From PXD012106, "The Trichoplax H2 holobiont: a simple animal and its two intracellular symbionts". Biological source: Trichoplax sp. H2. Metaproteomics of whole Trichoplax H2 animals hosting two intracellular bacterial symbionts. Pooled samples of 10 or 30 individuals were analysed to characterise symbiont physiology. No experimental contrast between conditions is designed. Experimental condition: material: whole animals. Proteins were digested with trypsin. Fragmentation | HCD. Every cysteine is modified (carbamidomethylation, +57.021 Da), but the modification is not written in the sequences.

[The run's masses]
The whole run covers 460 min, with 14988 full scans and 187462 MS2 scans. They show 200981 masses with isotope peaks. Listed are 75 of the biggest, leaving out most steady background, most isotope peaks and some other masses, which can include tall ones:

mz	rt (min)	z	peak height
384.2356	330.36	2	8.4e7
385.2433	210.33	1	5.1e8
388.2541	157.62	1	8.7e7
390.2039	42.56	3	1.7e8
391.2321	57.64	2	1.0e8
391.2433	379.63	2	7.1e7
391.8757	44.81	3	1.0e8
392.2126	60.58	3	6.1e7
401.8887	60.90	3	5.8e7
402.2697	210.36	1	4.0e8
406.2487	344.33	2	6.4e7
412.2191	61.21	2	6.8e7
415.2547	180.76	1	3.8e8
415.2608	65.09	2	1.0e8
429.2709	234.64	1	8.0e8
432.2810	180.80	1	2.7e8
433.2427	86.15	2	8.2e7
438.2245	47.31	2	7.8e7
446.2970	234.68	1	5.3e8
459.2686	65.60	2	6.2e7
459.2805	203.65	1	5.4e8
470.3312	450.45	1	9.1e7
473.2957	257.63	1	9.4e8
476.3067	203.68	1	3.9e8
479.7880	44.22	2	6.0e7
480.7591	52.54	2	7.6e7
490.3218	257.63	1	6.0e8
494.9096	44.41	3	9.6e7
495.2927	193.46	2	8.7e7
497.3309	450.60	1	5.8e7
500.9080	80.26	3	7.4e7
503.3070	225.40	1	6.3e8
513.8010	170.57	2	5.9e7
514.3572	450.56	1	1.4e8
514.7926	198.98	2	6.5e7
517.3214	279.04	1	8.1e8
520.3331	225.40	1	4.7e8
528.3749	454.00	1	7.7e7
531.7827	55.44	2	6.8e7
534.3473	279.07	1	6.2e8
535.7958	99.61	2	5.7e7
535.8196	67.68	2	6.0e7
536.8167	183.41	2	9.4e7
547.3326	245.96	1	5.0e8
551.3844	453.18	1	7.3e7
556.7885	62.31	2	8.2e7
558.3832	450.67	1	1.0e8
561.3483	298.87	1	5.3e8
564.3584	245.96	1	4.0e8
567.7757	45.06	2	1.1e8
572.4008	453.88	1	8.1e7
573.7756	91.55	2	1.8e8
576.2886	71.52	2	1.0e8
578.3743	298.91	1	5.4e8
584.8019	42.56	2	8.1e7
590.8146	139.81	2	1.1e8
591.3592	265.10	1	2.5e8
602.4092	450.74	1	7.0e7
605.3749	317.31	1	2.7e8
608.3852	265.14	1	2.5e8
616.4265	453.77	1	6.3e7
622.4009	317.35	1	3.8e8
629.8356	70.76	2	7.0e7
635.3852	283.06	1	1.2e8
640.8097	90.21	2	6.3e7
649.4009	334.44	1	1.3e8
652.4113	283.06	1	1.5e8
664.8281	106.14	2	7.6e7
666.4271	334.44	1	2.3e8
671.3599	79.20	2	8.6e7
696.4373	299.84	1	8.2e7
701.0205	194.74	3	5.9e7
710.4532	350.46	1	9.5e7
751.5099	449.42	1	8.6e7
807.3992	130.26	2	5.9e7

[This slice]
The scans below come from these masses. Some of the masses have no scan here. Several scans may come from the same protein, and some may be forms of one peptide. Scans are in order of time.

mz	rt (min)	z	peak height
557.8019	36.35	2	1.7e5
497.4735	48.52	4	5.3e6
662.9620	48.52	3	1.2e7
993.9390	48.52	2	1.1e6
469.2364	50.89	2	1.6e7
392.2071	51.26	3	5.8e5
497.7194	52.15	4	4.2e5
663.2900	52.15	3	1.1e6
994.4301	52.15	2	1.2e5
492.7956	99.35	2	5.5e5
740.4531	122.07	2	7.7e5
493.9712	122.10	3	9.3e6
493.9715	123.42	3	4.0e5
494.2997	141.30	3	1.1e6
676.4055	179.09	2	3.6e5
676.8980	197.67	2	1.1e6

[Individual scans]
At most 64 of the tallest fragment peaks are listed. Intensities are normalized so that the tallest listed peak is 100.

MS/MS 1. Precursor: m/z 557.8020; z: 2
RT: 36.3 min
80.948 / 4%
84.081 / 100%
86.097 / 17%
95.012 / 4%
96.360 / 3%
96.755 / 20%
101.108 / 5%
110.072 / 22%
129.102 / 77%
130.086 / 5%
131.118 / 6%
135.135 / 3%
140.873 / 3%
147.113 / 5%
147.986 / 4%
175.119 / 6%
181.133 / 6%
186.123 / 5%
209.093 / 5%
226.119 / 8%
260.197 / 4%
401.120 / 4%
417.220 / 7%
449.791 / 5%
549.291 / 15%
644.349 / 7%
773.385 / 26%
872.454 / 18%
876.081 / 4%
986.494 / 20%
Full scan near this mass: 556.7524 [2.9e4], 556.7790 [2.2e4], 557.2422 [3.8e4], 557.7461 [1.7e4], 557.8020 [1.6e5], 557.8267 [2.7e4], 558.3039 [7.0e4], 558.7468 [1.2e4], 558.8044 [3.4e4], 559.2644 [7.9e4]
Candidate: KNVENINQR
P(correct): 99%
What each peak is:
84.081	K-NH3 immonium
86.097	L/I immonium
101.108	a_1
175.119	y_1
226.119	b_2-NH3
417.220	y_3
549.291	prec-NH3(2+)
644.349	y_5
773.385	y_6
872.454	y_7
986.494	y_8

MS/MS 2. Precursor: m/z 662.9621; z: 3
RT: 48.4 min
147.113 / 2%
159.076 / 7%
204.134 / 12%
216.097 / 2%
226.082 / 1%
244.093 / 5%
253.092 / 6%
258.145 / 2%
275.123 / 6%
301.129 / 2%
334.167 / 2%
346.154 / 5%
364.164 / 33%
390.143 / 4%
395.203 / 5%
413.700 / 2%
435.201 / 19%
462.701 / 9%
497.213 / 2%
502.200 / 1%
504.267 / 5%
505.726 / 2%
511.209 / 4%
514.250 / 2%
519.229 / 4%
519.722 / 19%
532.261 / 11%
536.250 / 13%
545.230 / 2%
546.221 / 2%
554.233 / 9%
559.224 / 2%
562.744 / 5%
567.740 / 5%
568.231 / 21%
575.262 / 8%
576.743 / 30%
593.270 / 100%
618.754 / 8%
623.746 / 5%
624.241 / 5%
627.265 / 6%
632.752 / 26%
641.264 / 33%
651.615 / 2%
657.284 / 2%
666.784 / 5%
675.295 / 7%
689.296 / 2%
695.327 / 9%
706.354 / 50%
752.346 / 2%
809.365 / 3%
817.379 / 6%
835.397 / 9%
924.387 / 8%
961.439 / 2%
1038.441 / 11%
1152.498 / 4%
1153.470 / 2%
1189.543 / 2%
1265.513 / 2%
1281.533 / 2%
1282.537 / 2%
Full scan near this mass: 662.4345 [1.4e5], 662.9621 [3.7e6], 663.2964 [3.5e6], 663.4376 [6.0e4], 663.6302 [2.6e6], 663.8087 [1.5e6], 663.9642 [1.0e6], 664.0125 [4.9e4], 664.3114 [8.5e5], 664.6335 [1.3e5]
Candidate: TGVHHYGGDNNELGTACGK
P(correct): 99%
What each peak is:
147.113	y_1
159.076	b_2
204.134	y_2
216.097	int NE-CO
226.082	int NE-H2O
244.093	int NE
258.145	b_3
275.123	int HH
301.129	int HY
346.154	y_3-H2O
364.164	y_3
390.143	int GTAC
395.203	b_4
435.201	y_4
462.701	b_9(2+)
504.267	a_5
511.209	b_10-NH3(2+)
514.250	b_5-H2O
519.722	b_10(2+)
532.261	b_5
536.250	y_5
567.740	b_11-H2O(2+)
568.231	b_11-NH3(2+)
575.262	y_6-H2O
576.743	b_11(2+)
593.270	y_6
632.752	b_12-NH3(2+)
641.264	b_12(2+)
657.284	prec-NH3(3+)
689.296	b_13-NH3(2+)
695.327	b_6
706.354	y_7
752.346	b_7
809.365	b_8
817.379	y_8-H2O
835.397	y_8
924.387	b_9
1038.441	b_10

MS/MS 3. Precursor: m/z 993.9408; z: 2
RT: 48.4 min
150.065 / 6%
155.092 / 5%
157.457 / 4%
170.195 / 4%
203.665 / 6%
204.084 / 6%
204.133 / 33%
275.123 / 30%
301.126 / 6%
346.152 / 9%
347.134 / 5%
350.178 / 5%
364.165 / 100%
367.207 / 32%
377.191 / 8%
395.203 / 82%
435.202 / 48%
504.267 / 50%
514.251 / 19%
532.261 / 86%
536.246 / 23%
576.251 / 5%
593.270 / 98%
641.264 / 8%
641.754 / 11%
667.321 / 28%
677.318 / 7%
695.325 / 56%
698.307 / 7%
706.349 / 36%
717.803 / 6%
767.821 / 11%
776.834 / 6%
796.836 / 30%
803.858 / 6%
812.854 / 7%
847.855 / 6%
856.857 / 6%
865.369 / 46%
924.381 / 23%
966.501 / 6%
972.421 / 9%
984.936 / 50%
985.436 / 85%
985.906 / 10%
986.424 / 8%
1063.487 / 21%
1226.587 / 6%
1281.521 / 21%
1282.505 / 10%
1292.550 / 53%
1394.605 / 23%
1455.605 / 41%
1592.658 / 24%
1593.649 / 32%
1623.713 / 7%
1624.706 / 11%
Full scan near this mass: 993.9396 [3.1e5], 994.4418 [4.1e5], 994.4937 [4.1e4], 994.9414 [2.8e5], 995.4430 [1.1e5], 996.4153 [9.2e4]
The same neutral mass as scan 2, at another charge and at about the same time. Shared peaks include that scan's b_9, b_12(2+), y_2, y_3, y_4, y_5, y_6 and y_7.
Candidate: TGVHHYGGDNNELGTACGK
P(correct): 99%
What each peak is:
204.133	y_2
275.123	int HH
301.126	int HY
346.152	y_3-H2O
347.134	y_3-NH3
364.165	y_3
367.207	a_4
377.191	b_4-H2O
395.203	b_4
435.202	y_4
504.267	a_5
514.251	b_5-H2O
532.261	b_5
536.246	y_5
576.251	y_6-NH3
593.270	y_6
641.264	b_12(2+)
677.318	b_6-H2O
695.325	b_6
706.349	y_7
717.803	b_14-NH3(2+)
776.834	b_15(2+)
796.836	y_15(2+)
803.858	b_16-NH3(2+)
856.857	y_16-NH3(2+)
865.369	y_16(2+)
924.381	b_9
984.936	prec-H2O(2+)
985.436	prec-NH3(2+)
1063.487	y_10
1281.521	b_12
1292.550	y_13
1394.605	b_13
1455.605	y_14
1592.658	y_15
1593.649	y_15 M+1
1623.713	b_16
1624.706	b_16 M+1

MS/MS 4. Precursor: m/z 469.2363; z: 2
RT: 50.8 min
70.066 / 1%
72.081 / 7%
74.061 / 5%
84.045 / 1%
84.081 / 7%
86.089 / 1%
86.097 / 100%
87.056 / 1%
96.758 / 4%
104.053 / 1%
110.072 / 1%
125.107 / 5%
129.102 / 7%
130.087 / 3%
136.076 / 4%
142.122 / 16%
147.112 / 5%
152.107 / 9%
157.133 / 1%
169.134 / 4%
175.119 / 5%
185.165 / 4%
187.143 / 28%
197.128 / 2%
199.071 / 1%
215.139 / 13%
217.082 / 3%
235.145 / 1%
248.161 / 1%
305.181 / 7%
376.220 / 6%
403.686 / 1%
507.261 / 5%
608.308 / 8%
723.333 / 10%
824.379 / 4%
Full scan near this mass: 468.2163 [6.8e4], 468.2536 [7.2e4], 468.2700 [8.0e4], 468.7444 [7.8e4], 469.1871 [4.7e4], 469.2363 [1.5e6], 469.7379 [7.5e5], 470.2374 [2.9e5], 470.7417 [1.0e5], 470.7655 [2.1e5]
Candidate: LTDDM(+15.99)AKK
P(correct): 75%
What each peak is:
74.061	T immonium
84.081	K-NH3 immonium
86.097	L/I immonium
104.053	M immonium
129.102	y_1-H2O
130.087	y_1-NH3
147.112	y_1
187.143	a_2
197.128	b_2-H2O
199.071	int TD-H2O
215.139	b_2
217.082	int TD
403.686	y_7-H2O(2+)
608.308	y_5
723.333	y_6
824.379	y_7

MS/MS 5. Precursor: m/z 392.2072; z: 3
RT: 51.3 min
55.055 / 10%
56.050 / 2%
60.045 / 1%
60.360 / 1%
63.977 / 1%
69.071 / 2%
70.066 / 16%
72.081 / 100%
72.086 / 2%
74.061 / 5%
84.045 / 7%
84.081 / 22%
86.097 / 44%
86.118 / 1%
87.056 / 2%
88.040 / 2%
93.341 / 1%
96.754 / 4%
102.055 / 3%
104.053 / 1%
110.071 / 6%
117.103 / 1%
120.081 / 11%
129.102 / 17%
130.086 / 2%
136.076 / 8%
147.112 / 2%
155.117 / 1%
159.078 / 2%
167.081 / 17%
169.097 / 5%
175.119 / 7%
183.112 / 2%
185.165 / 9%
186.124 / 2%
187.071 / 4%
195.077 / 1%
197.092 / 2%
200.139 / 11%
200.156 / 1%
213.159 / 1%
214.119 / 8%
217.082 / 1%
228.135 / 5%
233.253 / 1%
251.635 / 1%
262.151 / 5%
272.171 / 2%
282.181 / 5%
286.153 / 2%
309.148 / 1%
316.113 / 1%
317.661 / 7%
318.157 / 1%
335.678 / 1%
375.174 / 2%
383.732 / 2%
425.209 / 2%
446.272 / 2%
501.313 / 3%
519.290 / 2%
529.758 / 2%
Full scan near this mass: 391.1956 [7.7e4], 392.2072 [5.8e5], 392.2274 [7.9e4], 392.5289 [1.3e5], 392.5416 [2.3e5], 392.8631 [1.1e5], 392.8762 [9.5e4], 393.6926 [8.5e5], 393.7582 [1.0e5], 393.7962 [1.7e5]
Candidate: VNLVDDKESR
P(correct): 98%
What each peak is:
60.045	S immonium
72.081	V immonium
84.045	E-H2O immonium
84.081	K-NH3 immonium
86.097	L/I immonium
87.056	N immonium
88.040	D immonium
102.055	E immonium
175.119	y_1
185.165	int LV-CO
186.124	a_2
197.092	b_2-NH3
200.139	int NL-CO
213.159	int LV
214.119	b_2
217.082	int ES
228.135	int NL
251.635	y_4-NH3(2+)
262.151	y_2
309.148	y_5-NH3(2+)
317.661	y_5(2+)
375.174	y_6(2+)
519.290	y_4
529.758	y_9-NH3(2+)

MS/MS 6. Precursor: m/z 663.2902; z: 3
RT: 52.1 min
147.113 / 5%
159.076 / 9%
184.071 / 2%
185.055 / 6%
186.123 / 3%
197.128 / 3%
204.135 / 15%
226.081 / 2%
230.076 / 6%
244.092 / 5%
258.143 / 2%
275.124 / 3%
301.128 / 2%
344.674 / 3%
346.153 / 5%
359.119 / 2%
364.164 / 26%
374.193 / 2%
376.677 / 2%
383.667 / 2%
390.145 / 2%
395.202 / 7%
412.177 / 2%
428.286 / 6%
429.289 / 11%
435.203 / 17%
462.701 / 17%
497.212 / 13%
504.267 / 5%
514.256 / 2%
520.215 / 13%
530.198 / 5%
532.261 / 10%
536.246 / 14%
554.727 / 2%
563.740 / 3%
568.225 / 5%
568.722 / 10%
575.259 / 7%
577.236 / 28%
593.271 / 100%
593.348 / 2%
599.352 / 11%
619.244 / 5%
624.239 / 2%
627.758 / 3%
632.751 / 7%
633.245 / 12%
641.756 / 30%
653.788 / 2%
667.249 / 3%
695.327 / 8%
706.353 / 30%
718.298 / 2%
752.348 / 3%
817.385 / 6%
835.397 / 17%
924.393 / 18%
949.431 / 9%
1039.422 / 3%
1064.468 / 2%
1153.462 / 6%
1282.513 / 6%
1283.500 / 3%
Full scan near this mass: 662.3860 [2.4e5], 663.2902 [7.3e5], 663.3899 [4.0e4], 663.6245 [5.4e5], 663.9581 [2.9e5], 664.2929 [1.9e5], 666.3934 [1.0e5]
Compared with scan 3, this peptide measures about 0.98 Da heavier. The peaks in common include that scan's b_6, b_9, y_2, y_3, y_4, y_5, y_6 and y_7. Shifted by that mass, divided by the ion's charge: scan 3's b_12 to 1282.513, b_12(2+) to 641.756, y_10 to 1064.468.
Candidate: TGVHHYGGDN(+0.98)NELGTACGK
P(correct): 95%
What each peak is:
147.113	y_1
159.076	b_2
186.123	y_2-H2O
204.135	y_2
226.081	int NE-H2O
230.076	int N(+0.98)N
244.092	int NE
258.143	b_3
275.124	int HH
301.128	int HY
344.674	y_7-H2O(2+)
346.153	y_3-H2O
359.119	int N(+0.98)NE
364.164	y_3
374.193	int VHH
376.677	b_7(2+)
390.145	int GTAC
395.202	b_4
435.203	y_4
462.701	b_9(2+)
504.267	a_5
514.256	b_5-H2O
520.215	b_10(2+)
532.261	b_5
536.246	y_5
568.225	b_11-H2O(2+)
568.722	b_11-NH3(2+)
575.259	y_6-H2O
577.236	b_11(2+)
593.271	y_6
632.751	b_12-H2O(2+)
633.245	b_12-NH3(2+)
641.756	b_12(2+)
695.327	b_6
706.353	y_7
718.298	b_14-NH3(2+)
752.348	b_7
817.385	y_8-H2O
835.397	y_8
924.393	b_9
949.431	y_9
1039.422	b_10
1064.468	y_10
1153.462	b_11
1282.513	b_12

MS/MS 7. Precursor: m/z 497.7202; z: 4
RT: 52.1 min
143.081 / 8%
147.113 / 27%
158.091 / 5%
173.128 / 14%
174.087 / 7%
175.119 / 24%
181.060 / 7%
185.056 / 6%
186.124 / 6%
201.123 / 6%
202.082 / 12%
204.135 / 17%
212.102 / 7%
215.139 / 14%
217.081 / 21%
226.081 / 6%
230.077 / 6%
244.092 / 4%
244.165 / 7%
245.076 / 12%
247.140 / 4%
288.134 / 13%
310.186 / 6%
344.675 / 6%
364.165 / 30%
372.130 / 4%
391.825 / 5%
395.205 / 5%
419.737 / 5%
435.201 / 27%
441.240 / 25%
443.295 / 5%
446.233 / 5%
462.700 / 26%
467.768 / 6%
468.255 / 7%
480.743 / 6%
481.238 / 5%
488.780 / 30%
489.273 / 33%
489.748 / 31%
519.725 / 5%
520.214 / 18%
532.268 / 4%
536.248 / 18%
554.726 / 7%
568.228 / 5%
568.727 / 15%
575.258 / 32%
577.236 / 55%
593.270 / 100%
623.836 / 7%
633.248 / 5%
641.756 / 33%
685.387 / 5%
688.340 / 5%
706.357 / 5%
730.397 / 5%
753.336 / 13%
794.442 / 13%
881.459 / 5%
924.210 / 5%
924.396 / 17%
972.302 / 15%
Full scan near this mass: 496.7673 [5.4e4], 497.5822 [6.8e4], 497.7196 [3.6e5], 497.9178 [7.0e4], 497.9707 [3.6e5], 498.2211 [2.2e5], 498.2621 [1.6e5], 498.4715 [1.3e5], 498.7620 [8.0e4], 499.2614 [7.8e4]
Candidate: TGVHHYGGDN(+0.98)NELGTACGK
P(correct): 50%
Also possible: TGVHHYGGDNN(+0.98)ELGTACGK (prob. 50%)
The doubt is over which residue is modified.
What each peak is (top candidate):
147.113	y_1
186.124	y_2-H2O
202.082	int N(+0.98)N-CO
204.135	y_2
226.081	int NE-H2O
230.077	int N(+0.98)N
244.092	int NE
288.134	y_6-H2O(2+)
344.675	y_7-H2O(2+)
364.165	y_3
395.205	b_4
435.201	y_4
462.700	b_9(2+)
520.214	b_10(2+)
532.268	b_5
536.248	y_5
568.228	b_11-H2O(2+)
568.727	b_11-NH3(2+)
575.258	y_6-H2O
577.236	b_11(2+)
593.270	y_6
633.248	b_12-NH3(2+)
641.756	b_12(2+)
688.340	y_7-H2O
706.357	y_7
924.396	b_9

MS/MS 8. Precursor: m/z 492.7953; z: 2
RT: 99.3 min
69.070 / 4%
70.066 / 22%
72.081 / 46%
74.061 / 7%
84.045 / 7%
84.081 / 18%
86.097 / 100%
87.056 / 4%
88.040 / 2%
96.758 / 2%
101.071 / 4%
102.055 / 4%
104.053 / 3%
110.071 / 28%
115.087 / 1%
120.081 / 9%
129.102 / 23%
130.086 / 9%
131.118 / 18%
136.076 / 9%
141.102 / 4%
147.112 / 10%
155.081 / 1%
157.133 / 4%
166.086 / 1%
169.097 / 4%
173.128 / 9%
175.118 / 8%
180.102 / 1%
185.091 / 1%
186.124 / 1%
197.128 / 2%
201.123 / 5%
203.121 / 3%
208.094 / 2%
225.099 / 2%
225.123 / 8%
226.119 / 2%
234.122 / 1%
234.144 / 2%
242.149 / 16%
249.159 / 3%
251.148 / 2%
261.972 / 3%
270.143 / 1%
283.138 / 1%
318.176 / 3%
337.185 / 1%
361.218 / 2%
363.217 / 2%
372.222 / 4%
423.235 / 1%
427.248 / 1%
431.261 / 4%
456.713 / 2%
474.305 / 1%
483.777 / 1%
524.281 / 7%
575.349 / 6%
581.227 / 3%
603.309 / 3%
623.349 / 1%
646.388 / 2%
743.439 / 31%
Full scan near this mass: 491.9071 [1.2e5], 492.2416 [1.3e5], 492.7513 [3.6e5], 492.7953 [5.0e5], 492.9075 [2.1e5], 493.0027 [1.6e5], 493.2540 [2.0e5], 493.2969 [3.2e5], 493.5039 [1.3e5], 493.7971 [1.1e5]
Candidate: IQPATISVR
P(correct): 99%
What each peak is:
70.066	P immonium
72.081	V immonium
74.061	T immonium
84.045	Q-NH3 immonium
86.097	L/I immonium
101.071	Q immonium
141.102	int PA-CO
169.097	int PA
173.128	int IS-CO
175.118	y_1
201.123	int IS
225.123	b_2-NH3
226.119	int QP
242.149	b_2
270.143	int PAT
361.218	y_3
363.217	y_7-H2O(2+)
372.222	y_7(2+)
427.248	y_8-H2O(2+)
474.305	y_4
575.349	y_5
646.388	y_6
743.439	y_7

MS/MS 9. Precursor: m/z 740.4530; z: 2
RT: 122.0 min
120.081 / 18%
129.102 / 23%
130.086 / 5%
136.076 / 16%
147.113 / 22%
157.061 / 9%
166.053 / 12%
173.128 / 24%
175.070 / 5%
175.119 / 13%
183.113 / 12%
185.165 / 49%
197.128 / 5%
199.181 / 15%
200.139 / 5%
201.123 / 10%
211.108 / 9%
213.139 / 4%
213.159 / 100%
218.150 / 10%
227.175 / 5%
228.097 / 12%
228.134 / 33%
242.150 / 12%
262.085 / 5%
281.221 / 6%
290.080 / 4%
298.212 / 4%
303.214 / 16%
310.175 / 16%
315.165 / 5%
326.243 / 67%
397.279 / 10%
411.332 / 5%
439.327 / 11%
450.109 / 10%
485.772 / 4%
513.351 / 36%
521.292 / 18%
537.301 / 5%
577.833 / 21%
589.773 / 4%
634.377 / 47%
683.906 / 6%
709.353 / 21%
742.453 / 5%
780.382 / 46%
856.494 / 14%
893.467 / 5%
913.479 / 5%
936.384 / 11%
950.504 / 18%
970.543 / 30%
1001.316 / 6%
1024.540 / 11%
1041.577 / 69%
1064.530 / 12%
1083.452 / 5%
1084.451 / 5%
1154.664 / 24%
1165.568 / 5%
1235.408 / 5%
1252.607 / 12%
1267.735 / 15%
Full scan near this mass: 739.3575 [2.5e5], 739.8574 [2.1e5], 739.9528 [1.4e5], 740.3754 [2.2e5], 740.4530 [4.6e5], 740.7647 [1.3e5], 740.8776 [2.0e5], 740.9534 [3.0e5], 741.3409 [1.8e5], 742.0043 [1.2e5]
Candidate: LVLIANNTQPIRK
P(correct): 99%
What each peak is:
129.102	y_1-H2O
130.086	y_1-NH3
147.113	y_1
185.165	a_2
199.181	int LI-CO
213.159	b_2
227.175	int LI
298.212	int LIA
303.214	y_2
326.243	b_3
397.279	int VLIA
411.332	a_4
439.327	b_4
485.772	y_8(2+)
513.351	y_4
521.292	y_9(2+)
577.833	y_10(2+)
634.377	y_11(2+)
683.906	y_12(2+)
742.453	y_6
856.494	y_7
970.543	y_8
1024.540	y_9-NH3
1041.577	y_9
1154.664	y_10
1267.735	y_11

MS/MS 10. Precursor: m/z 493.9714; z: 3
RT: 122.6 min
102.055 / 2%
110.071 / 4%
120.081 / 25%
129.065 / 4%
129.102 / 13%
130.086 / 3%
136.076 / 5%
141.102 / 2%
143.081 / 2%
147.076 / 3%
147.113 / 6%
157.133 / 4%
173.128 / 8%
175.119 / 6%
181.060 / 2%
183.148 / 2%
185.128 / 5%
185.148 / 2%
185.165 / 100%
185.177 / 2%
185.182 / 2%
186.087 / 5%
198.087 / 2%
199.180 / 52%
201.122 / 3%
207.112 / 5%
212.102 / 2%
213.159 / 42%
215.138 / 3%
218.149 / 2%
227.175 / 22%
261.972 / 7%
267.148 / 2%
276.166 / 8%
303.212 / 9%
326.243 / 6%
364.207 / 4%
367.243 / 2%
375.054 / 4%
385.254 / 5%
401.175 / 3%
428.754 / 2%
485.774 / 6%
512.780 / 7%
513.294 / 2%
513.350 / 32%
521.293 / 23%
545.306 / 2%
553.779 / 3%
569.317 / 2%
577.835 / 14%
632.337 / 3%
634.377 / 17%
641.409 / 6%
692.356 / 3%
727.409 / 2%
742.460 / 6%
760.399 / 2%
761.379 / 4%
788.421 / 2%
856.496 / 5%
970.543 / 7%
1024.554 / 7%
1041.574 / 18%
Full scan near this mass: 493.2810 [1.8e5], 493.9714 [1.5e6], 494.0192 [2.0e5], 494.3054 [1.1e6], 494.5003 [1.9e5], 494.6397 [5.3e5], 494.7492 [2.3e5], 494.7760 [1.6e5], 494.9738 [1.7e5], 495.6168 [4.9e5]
Same neutral mass as scan 9, at another charge. The peaks in common include scan 9's y_6, y_7, y_8, y_8(2+), y_9, y_9(2+), y_10(2+) and y_11(2+).
Candidate: LVLIANNTQPIRK
P(correct): 99%
What each peak is:
129.102	y_1-H2O
130.086	y_1-NH3
147.113	y_1
157.133	int IA-CO
185.128	int IA
185.165	a_2
186.087	int AN
199.180	int LI-CO
213.159	b_2
227.175	int LI
303.212	y_2
326.243	b_3
367.243	int PIR
401.175	int ANNT
428.754	y_7(2+)
485.774	y_8(2+)
512.780	y_9-NH3(2+)
513.350	y_4
521.293	y_9(2+)
569.317	y_10-NH3(2+)
577.835	y_10(2+)
634.377	y_11(2+)
641.409	y_5
742.460	y_6
856.496	y_7
970.543	y_8
1024.554	y_9-NH3
1041.574	y_9

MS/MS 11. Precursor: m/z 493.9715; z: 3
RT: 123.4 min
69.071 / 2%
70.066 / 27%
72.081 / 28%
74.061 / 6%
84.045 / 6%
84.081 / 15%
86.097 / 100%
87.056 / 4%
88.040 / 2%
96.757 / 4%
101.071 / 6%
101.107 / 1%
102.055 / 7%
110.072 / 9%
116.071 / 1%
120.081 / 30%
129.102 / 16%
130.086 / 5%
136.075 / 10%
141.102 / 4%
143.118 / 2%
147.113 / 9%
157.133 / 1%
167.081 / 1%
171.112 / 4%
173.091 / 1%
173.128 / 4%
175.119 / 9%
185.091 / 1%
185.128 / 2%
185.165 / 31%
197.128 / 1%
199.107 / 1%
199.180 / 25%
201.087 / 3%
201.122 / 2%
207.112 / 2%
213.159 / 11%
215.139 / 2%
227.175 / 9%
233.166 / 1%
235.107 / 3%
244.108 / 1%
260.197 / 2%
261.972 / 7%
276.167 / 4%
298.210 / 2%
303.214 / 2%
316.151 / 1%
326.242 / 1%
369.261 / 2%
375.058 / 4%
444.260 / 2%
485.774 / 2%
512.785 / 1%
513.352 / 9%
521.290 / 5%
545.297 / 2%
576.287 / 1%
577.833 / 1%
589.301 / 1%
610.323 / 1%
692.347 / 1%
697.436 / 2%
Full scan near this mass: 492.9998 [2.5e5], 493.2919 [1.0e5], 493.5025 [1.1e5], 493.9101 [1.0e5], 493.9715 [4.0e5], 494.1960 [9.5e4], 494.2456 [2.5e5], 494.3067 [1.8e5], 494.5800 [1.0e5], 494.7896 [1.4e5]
The same precursor as scan 10. The peaks in common include scan 10's b_2, b_3, y_1, y_2, y_4, y_8(2+), y_9(2+) and y_10(2+).
Candidate: LVLIANNTQPIRK
P(correct): 99%
What each peak is:
70.066	P immonium
72.081	V immonium
74.061	y_1(2+)
84.045	Q-NH3 immonium
84.081	K-NH3 immonium
86.097	L/I immonium
87.056	N immonium
101.071	Q immonium
101.107	K immonium
129.102	y_1-H2O
130.086	y_1-NH3
147.113	y_1
157.133	int IA-CO
185.128	int IA
185.165	a_2
199.180	int LI-CO
213.159	b_2
227.175	int LI
298.210	int LIA
303.214	y_2
326.242	b_3
485.774	y_8(2+)
512.785	y_9-NH3(2+)
513.352	y_4
521.290	y_9(2+)
577.833	y_10(2+)

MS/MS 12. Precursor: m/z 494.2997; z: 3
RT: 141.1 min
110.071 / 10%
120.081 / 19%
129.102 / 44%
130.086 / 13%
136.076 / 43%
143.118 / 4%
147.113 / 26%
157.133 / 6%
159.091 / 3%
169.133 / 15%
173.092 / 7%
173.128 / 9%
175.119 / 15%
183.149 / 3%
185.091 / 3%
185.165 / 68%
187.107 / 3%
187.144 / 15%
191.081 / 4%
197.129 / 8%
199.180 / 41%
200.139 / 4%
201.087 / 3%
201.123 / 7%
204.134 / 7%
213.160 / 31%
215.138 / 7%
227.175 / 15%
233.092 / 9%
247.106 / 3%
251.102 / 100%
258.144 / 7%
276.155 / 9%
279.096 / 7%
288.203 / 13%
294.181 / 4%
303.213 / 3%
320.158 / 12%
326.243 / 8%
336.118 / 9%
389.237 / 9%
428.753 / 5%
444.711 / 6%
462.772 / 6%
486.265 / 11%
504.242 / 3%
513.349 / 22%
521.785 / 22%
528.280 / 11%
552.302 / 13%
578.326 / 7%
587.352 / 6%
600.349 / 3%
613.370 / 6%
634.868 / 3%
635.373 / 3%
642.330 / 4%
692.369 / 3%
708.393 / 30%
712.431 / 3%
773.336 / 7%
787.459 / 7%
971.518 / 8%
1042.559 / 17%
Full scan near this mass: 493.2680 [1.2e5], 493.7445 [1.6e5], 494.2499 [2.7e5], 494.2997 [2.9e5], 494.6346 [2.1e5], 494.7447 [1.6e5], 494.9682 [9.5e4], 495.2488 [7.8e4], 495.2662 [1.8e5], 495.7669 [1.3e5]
Relative to scan 11, the neutral mass is about 0.98 Da heavier. Recurring here: scan 11's b_2, b_3, y_1, y_2 and y_4. Moved by the same mass, divided by the ion's charge: that scan's y_8(2+) to 486.265, y_9(2+) to 521.785, y_10(2+) to 578.326.
Candidate: LVLIAN(+0.98)NTQPIRK
P(correct): 95%
What each peak is:
129.102	y_1-H2O
130.086	y_1-NH3
147.113	y_1
185.165	a_2
200.139	y_3-NH3(2+)
213.160	b_2
303.213	y_2
326.243	b_3
428.753	y_7(2+)
486.265	y_8(2+)
513.349	y_4
521.785	y_9(2+)
578.326	y_10(2+)
634.868	y_11(2+)
635.373	y_11(2+) M+1
971.518	y_8
1042.559	y_9

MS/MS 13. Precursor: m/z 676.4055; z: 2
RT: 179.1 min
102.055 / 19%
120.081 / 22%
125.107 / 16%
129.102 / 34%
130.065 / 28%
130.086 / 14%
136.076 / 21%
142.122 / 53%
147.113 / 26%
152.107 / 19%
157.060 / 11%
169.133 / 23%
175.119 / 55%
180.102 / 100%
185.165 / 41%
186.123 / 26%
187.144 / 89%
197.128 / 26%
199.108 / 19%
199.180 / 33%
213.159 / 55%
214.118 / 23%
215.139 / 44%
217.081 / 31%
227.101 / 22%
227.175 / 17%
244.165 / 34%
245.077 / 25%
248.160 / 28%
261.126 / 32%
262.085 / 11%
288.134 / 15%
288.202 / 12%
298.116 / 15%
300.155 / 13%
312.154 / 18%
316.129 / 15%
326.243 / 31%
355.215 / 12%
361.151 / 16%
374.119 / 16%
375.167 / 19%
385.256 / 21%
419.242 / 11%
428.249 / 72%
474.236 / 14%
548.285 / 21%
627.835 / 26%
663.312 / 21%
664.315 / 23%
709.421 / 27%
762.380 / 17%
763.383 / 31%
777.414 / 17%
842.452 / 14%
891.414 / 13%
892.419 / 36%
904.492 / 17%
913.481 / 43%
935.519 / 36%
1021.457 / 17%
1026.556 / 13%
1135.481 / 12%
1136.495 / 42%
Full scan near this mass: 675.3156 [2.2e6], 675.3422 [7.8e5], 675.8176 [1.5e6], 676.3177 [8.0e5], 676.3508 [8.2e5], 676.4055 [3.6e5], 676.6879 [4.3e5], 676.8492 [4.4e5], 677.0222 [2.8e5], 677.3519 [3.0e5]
Relative to scan 9, this peptide measures about 128.10 Da lighter. Recurring here: scan 9's b_2 and b_3. Shifted by that mass: scan 9's y_2 to 175.119 (y_1 here), y_4 to 385.256 (y_3 here), y_8 to 842.452 (y_7 here), y_9 to 913.481 (y_8 here).
Candidate: LVLIANNTQPIR
P(correct): 99%
What each peak is:
175.119	y_1
185.165	a_2
213.159	b_2
288.202	y_2
326.243	b_3
385.256	y_3
842.452	y_7
913.481	y_8

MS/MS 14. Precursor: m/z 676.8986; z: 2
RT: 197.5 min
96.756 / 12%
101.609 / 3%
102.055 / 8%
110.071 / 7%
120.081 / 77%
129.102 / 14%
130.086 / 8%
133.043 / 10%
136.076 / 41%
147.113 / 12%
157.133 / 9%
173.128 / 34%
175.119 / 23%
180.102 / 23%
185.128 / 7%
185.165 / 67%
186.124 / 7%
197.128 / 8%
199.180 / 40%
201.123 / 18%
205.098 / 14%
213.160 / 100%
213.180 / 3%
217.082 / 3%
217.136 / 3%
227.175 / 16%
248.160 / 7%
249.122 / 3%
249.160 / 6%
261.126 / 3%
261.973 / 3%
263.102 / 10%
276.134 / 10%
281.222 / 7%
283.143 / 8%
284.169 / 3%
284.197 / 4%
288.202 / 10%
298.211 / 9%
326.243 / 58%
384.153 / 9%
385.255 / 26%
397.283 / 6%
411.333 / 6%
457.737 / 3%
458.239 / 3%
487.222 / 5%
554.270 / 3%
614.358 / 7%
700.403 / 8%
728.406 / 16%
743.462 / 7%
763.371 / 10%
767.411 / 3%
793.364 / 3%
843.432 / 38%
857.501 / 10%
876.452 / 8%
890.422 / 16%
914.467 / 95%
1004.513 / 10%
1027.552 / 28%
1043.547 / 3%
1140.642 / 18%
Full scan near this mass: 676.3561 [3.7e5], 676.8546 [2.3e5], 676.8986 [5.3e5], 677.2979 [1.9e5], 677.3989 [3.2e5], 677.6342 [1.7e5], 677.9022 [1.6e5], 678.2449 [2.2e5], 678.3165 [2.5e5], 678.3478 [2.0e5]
Against scan 13, this peptide measures about 0.99 Da heavier. The peaks in common include that scan's b_2, b_3, y_1, y_2 and y_3. Shifted by that mass: scan 13's y_7 to 843.432, y_8 to 914.467.
Candidate: LVLIAN(+0.98)NTQPIR
P(correct): 98%
What each peak is:
157.133	int IA-CO
175.119	y_1
185.128	int IA
185.165	a_2
199.180	int LI-CO
213.160	b_2
227.175	int LI
288.202	y_2
298.211	int LIA
326.243	b_3
385.255	y_3
397.283	int VLIA
457.737	y_8(2+)
458.239	y_8(2+) M+1
614.358	y_5
728.406	y_6
843.432	y_7
914.467	y_8
1027.552	y_9
1140.642	y_10

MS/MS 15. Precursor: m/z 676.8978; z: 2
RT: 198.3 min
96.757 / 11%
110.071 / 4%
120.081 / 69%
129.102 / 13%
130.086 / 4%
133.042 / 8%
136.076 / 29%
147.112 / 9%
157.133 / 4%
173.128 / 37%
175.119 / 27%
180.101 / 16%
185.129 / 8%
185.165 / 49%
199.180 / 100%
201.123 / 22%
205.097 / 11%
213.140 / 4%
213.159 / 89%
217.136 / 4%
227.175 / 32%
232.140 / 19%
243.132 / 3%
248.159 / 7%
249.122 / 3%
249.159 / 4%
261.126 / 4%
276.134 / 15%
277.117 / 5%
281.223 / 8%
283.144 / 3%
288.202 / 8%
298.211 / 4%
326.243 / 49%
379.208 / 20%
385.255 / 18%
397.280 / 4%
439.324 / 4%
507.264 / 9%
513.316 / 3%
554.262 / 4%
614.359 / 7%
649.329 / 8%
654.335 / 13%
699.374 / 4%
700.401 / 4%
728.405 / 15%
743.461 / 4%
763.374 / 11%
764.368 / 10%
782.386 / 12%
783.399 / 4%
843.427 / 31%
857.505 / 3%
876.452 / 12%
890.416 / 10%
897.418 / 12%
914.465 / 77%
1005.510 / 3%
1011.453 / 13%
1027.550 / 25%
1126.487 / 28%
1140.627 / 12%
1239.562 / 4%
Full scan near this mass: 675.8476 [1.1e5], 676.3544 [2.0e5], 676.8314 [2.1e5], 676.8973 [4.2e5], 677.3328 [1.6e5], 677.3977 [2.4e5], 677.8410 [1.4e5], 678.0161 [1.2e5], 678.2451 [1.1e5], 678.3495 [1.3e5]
Same precursor as scan 14. Shared peaks include that scan's y_2, y_3, y_5, y_6, y_7, y_8, y_9 and y_10.
Candidate: LVLIAN(+0.98)NTQPIR
P(correct): 98%
What each peak is:
175.119	y_1
185.165	a_2
213.159	b_2
288.202	y_2
298.211	int LIA
326.243	b_3
385.255	y_3
397.280	int VLIA
439.324	b_4
513.316	y_4
614.359	y_5
728.405	y_6
843.427	y_7
914.465	y_8
1027.550	y_9
1140.627	y_10

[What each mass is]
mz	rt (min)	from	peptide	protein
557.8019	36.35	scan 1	KNVENINQR	Large ribosomal subunit protein eL30 (B3S295)
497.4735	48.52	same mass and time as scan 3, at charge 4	TGVHHYGGDNNELGTACGK	Large ribosomal subunit protein eL30 (B3S295)
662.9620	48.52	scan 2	TGVHHYGGDNNELGTACGK	Large ribosomal subunit protein eL30 (B3S295)
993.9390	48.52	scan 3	TGVHHYGGDNNELGTACGK	Large ribosomal subunit protein eL30 (B3S295)
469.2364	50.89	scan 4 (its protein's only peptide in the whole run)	LTDDM(+15.99)AKK (uncertain)	Uncharacterized protein (B3S2P8), if the peptide is right (rests on one peptide)
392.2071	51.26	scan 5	VNLVDDKESR	Uncharacterized protein (B3S1I5)
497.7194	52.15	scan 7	TGVHHYGGDN(+0.98)NELGTACGK (site uncertain)	Large ribosomal subunit protein eL30 (B3S295)
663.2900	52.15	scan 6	TGVHHYGGDN(+0.98)NELGTACGK	Large ribosomal subunit protein eL30 (B3S295)
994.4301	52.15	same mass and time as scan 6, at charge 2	TGVHHYGGDN(+0.98)NELGTACGK	Large ribosomal subunit protein eL30 (B3S295)
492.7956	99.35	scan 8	IQPATISVR	Uncharacterized protein (B3S1I5)
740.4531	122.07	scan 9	LVLIANNTQPIRK	Large ribosomal subunit protein eL30 (B3S295)
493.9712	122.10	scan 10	LVLIANNTQPIRK	Large ribosomal subunit protein eL30 (B3S295)
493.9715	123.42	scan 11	LVLIANNTQPIRK	Large ribosomal subunit protein eL30 (B3S295)
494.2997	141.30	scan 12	LVLIAN(+0.98)NTQPIRK	Large ribosomal subunit protein eL30 (B3S295)
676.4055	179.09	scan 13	LVLIANNTQPIR	Large ribosomal subunit protein eL30 (B3S295)
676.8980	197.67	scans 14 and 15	LVLIAN(+0.98)NTQPIR	Large ribosomal subunit protein eL30 (B3S295)

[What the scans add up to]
- Scans 1, 2, 3, 6, 7, 9, 10, 11, 12, 13, 14 and 15: 4 peptides of Large ribosomal subunit protein eL30 (TRIADDRAFT_64110, B3S295, Trichoplax adhaerens). These scans cover residues 9-17, 45-57 and 69-87 of its 116 residues.
- Scans 5 and 8: 2 peptides of Uncharacterized protein (TRIADDRAFT_58302, B3S1I5, Trichoplax adhaerens). These scans cover residues 173-182 and 195-203 of its 286 residues.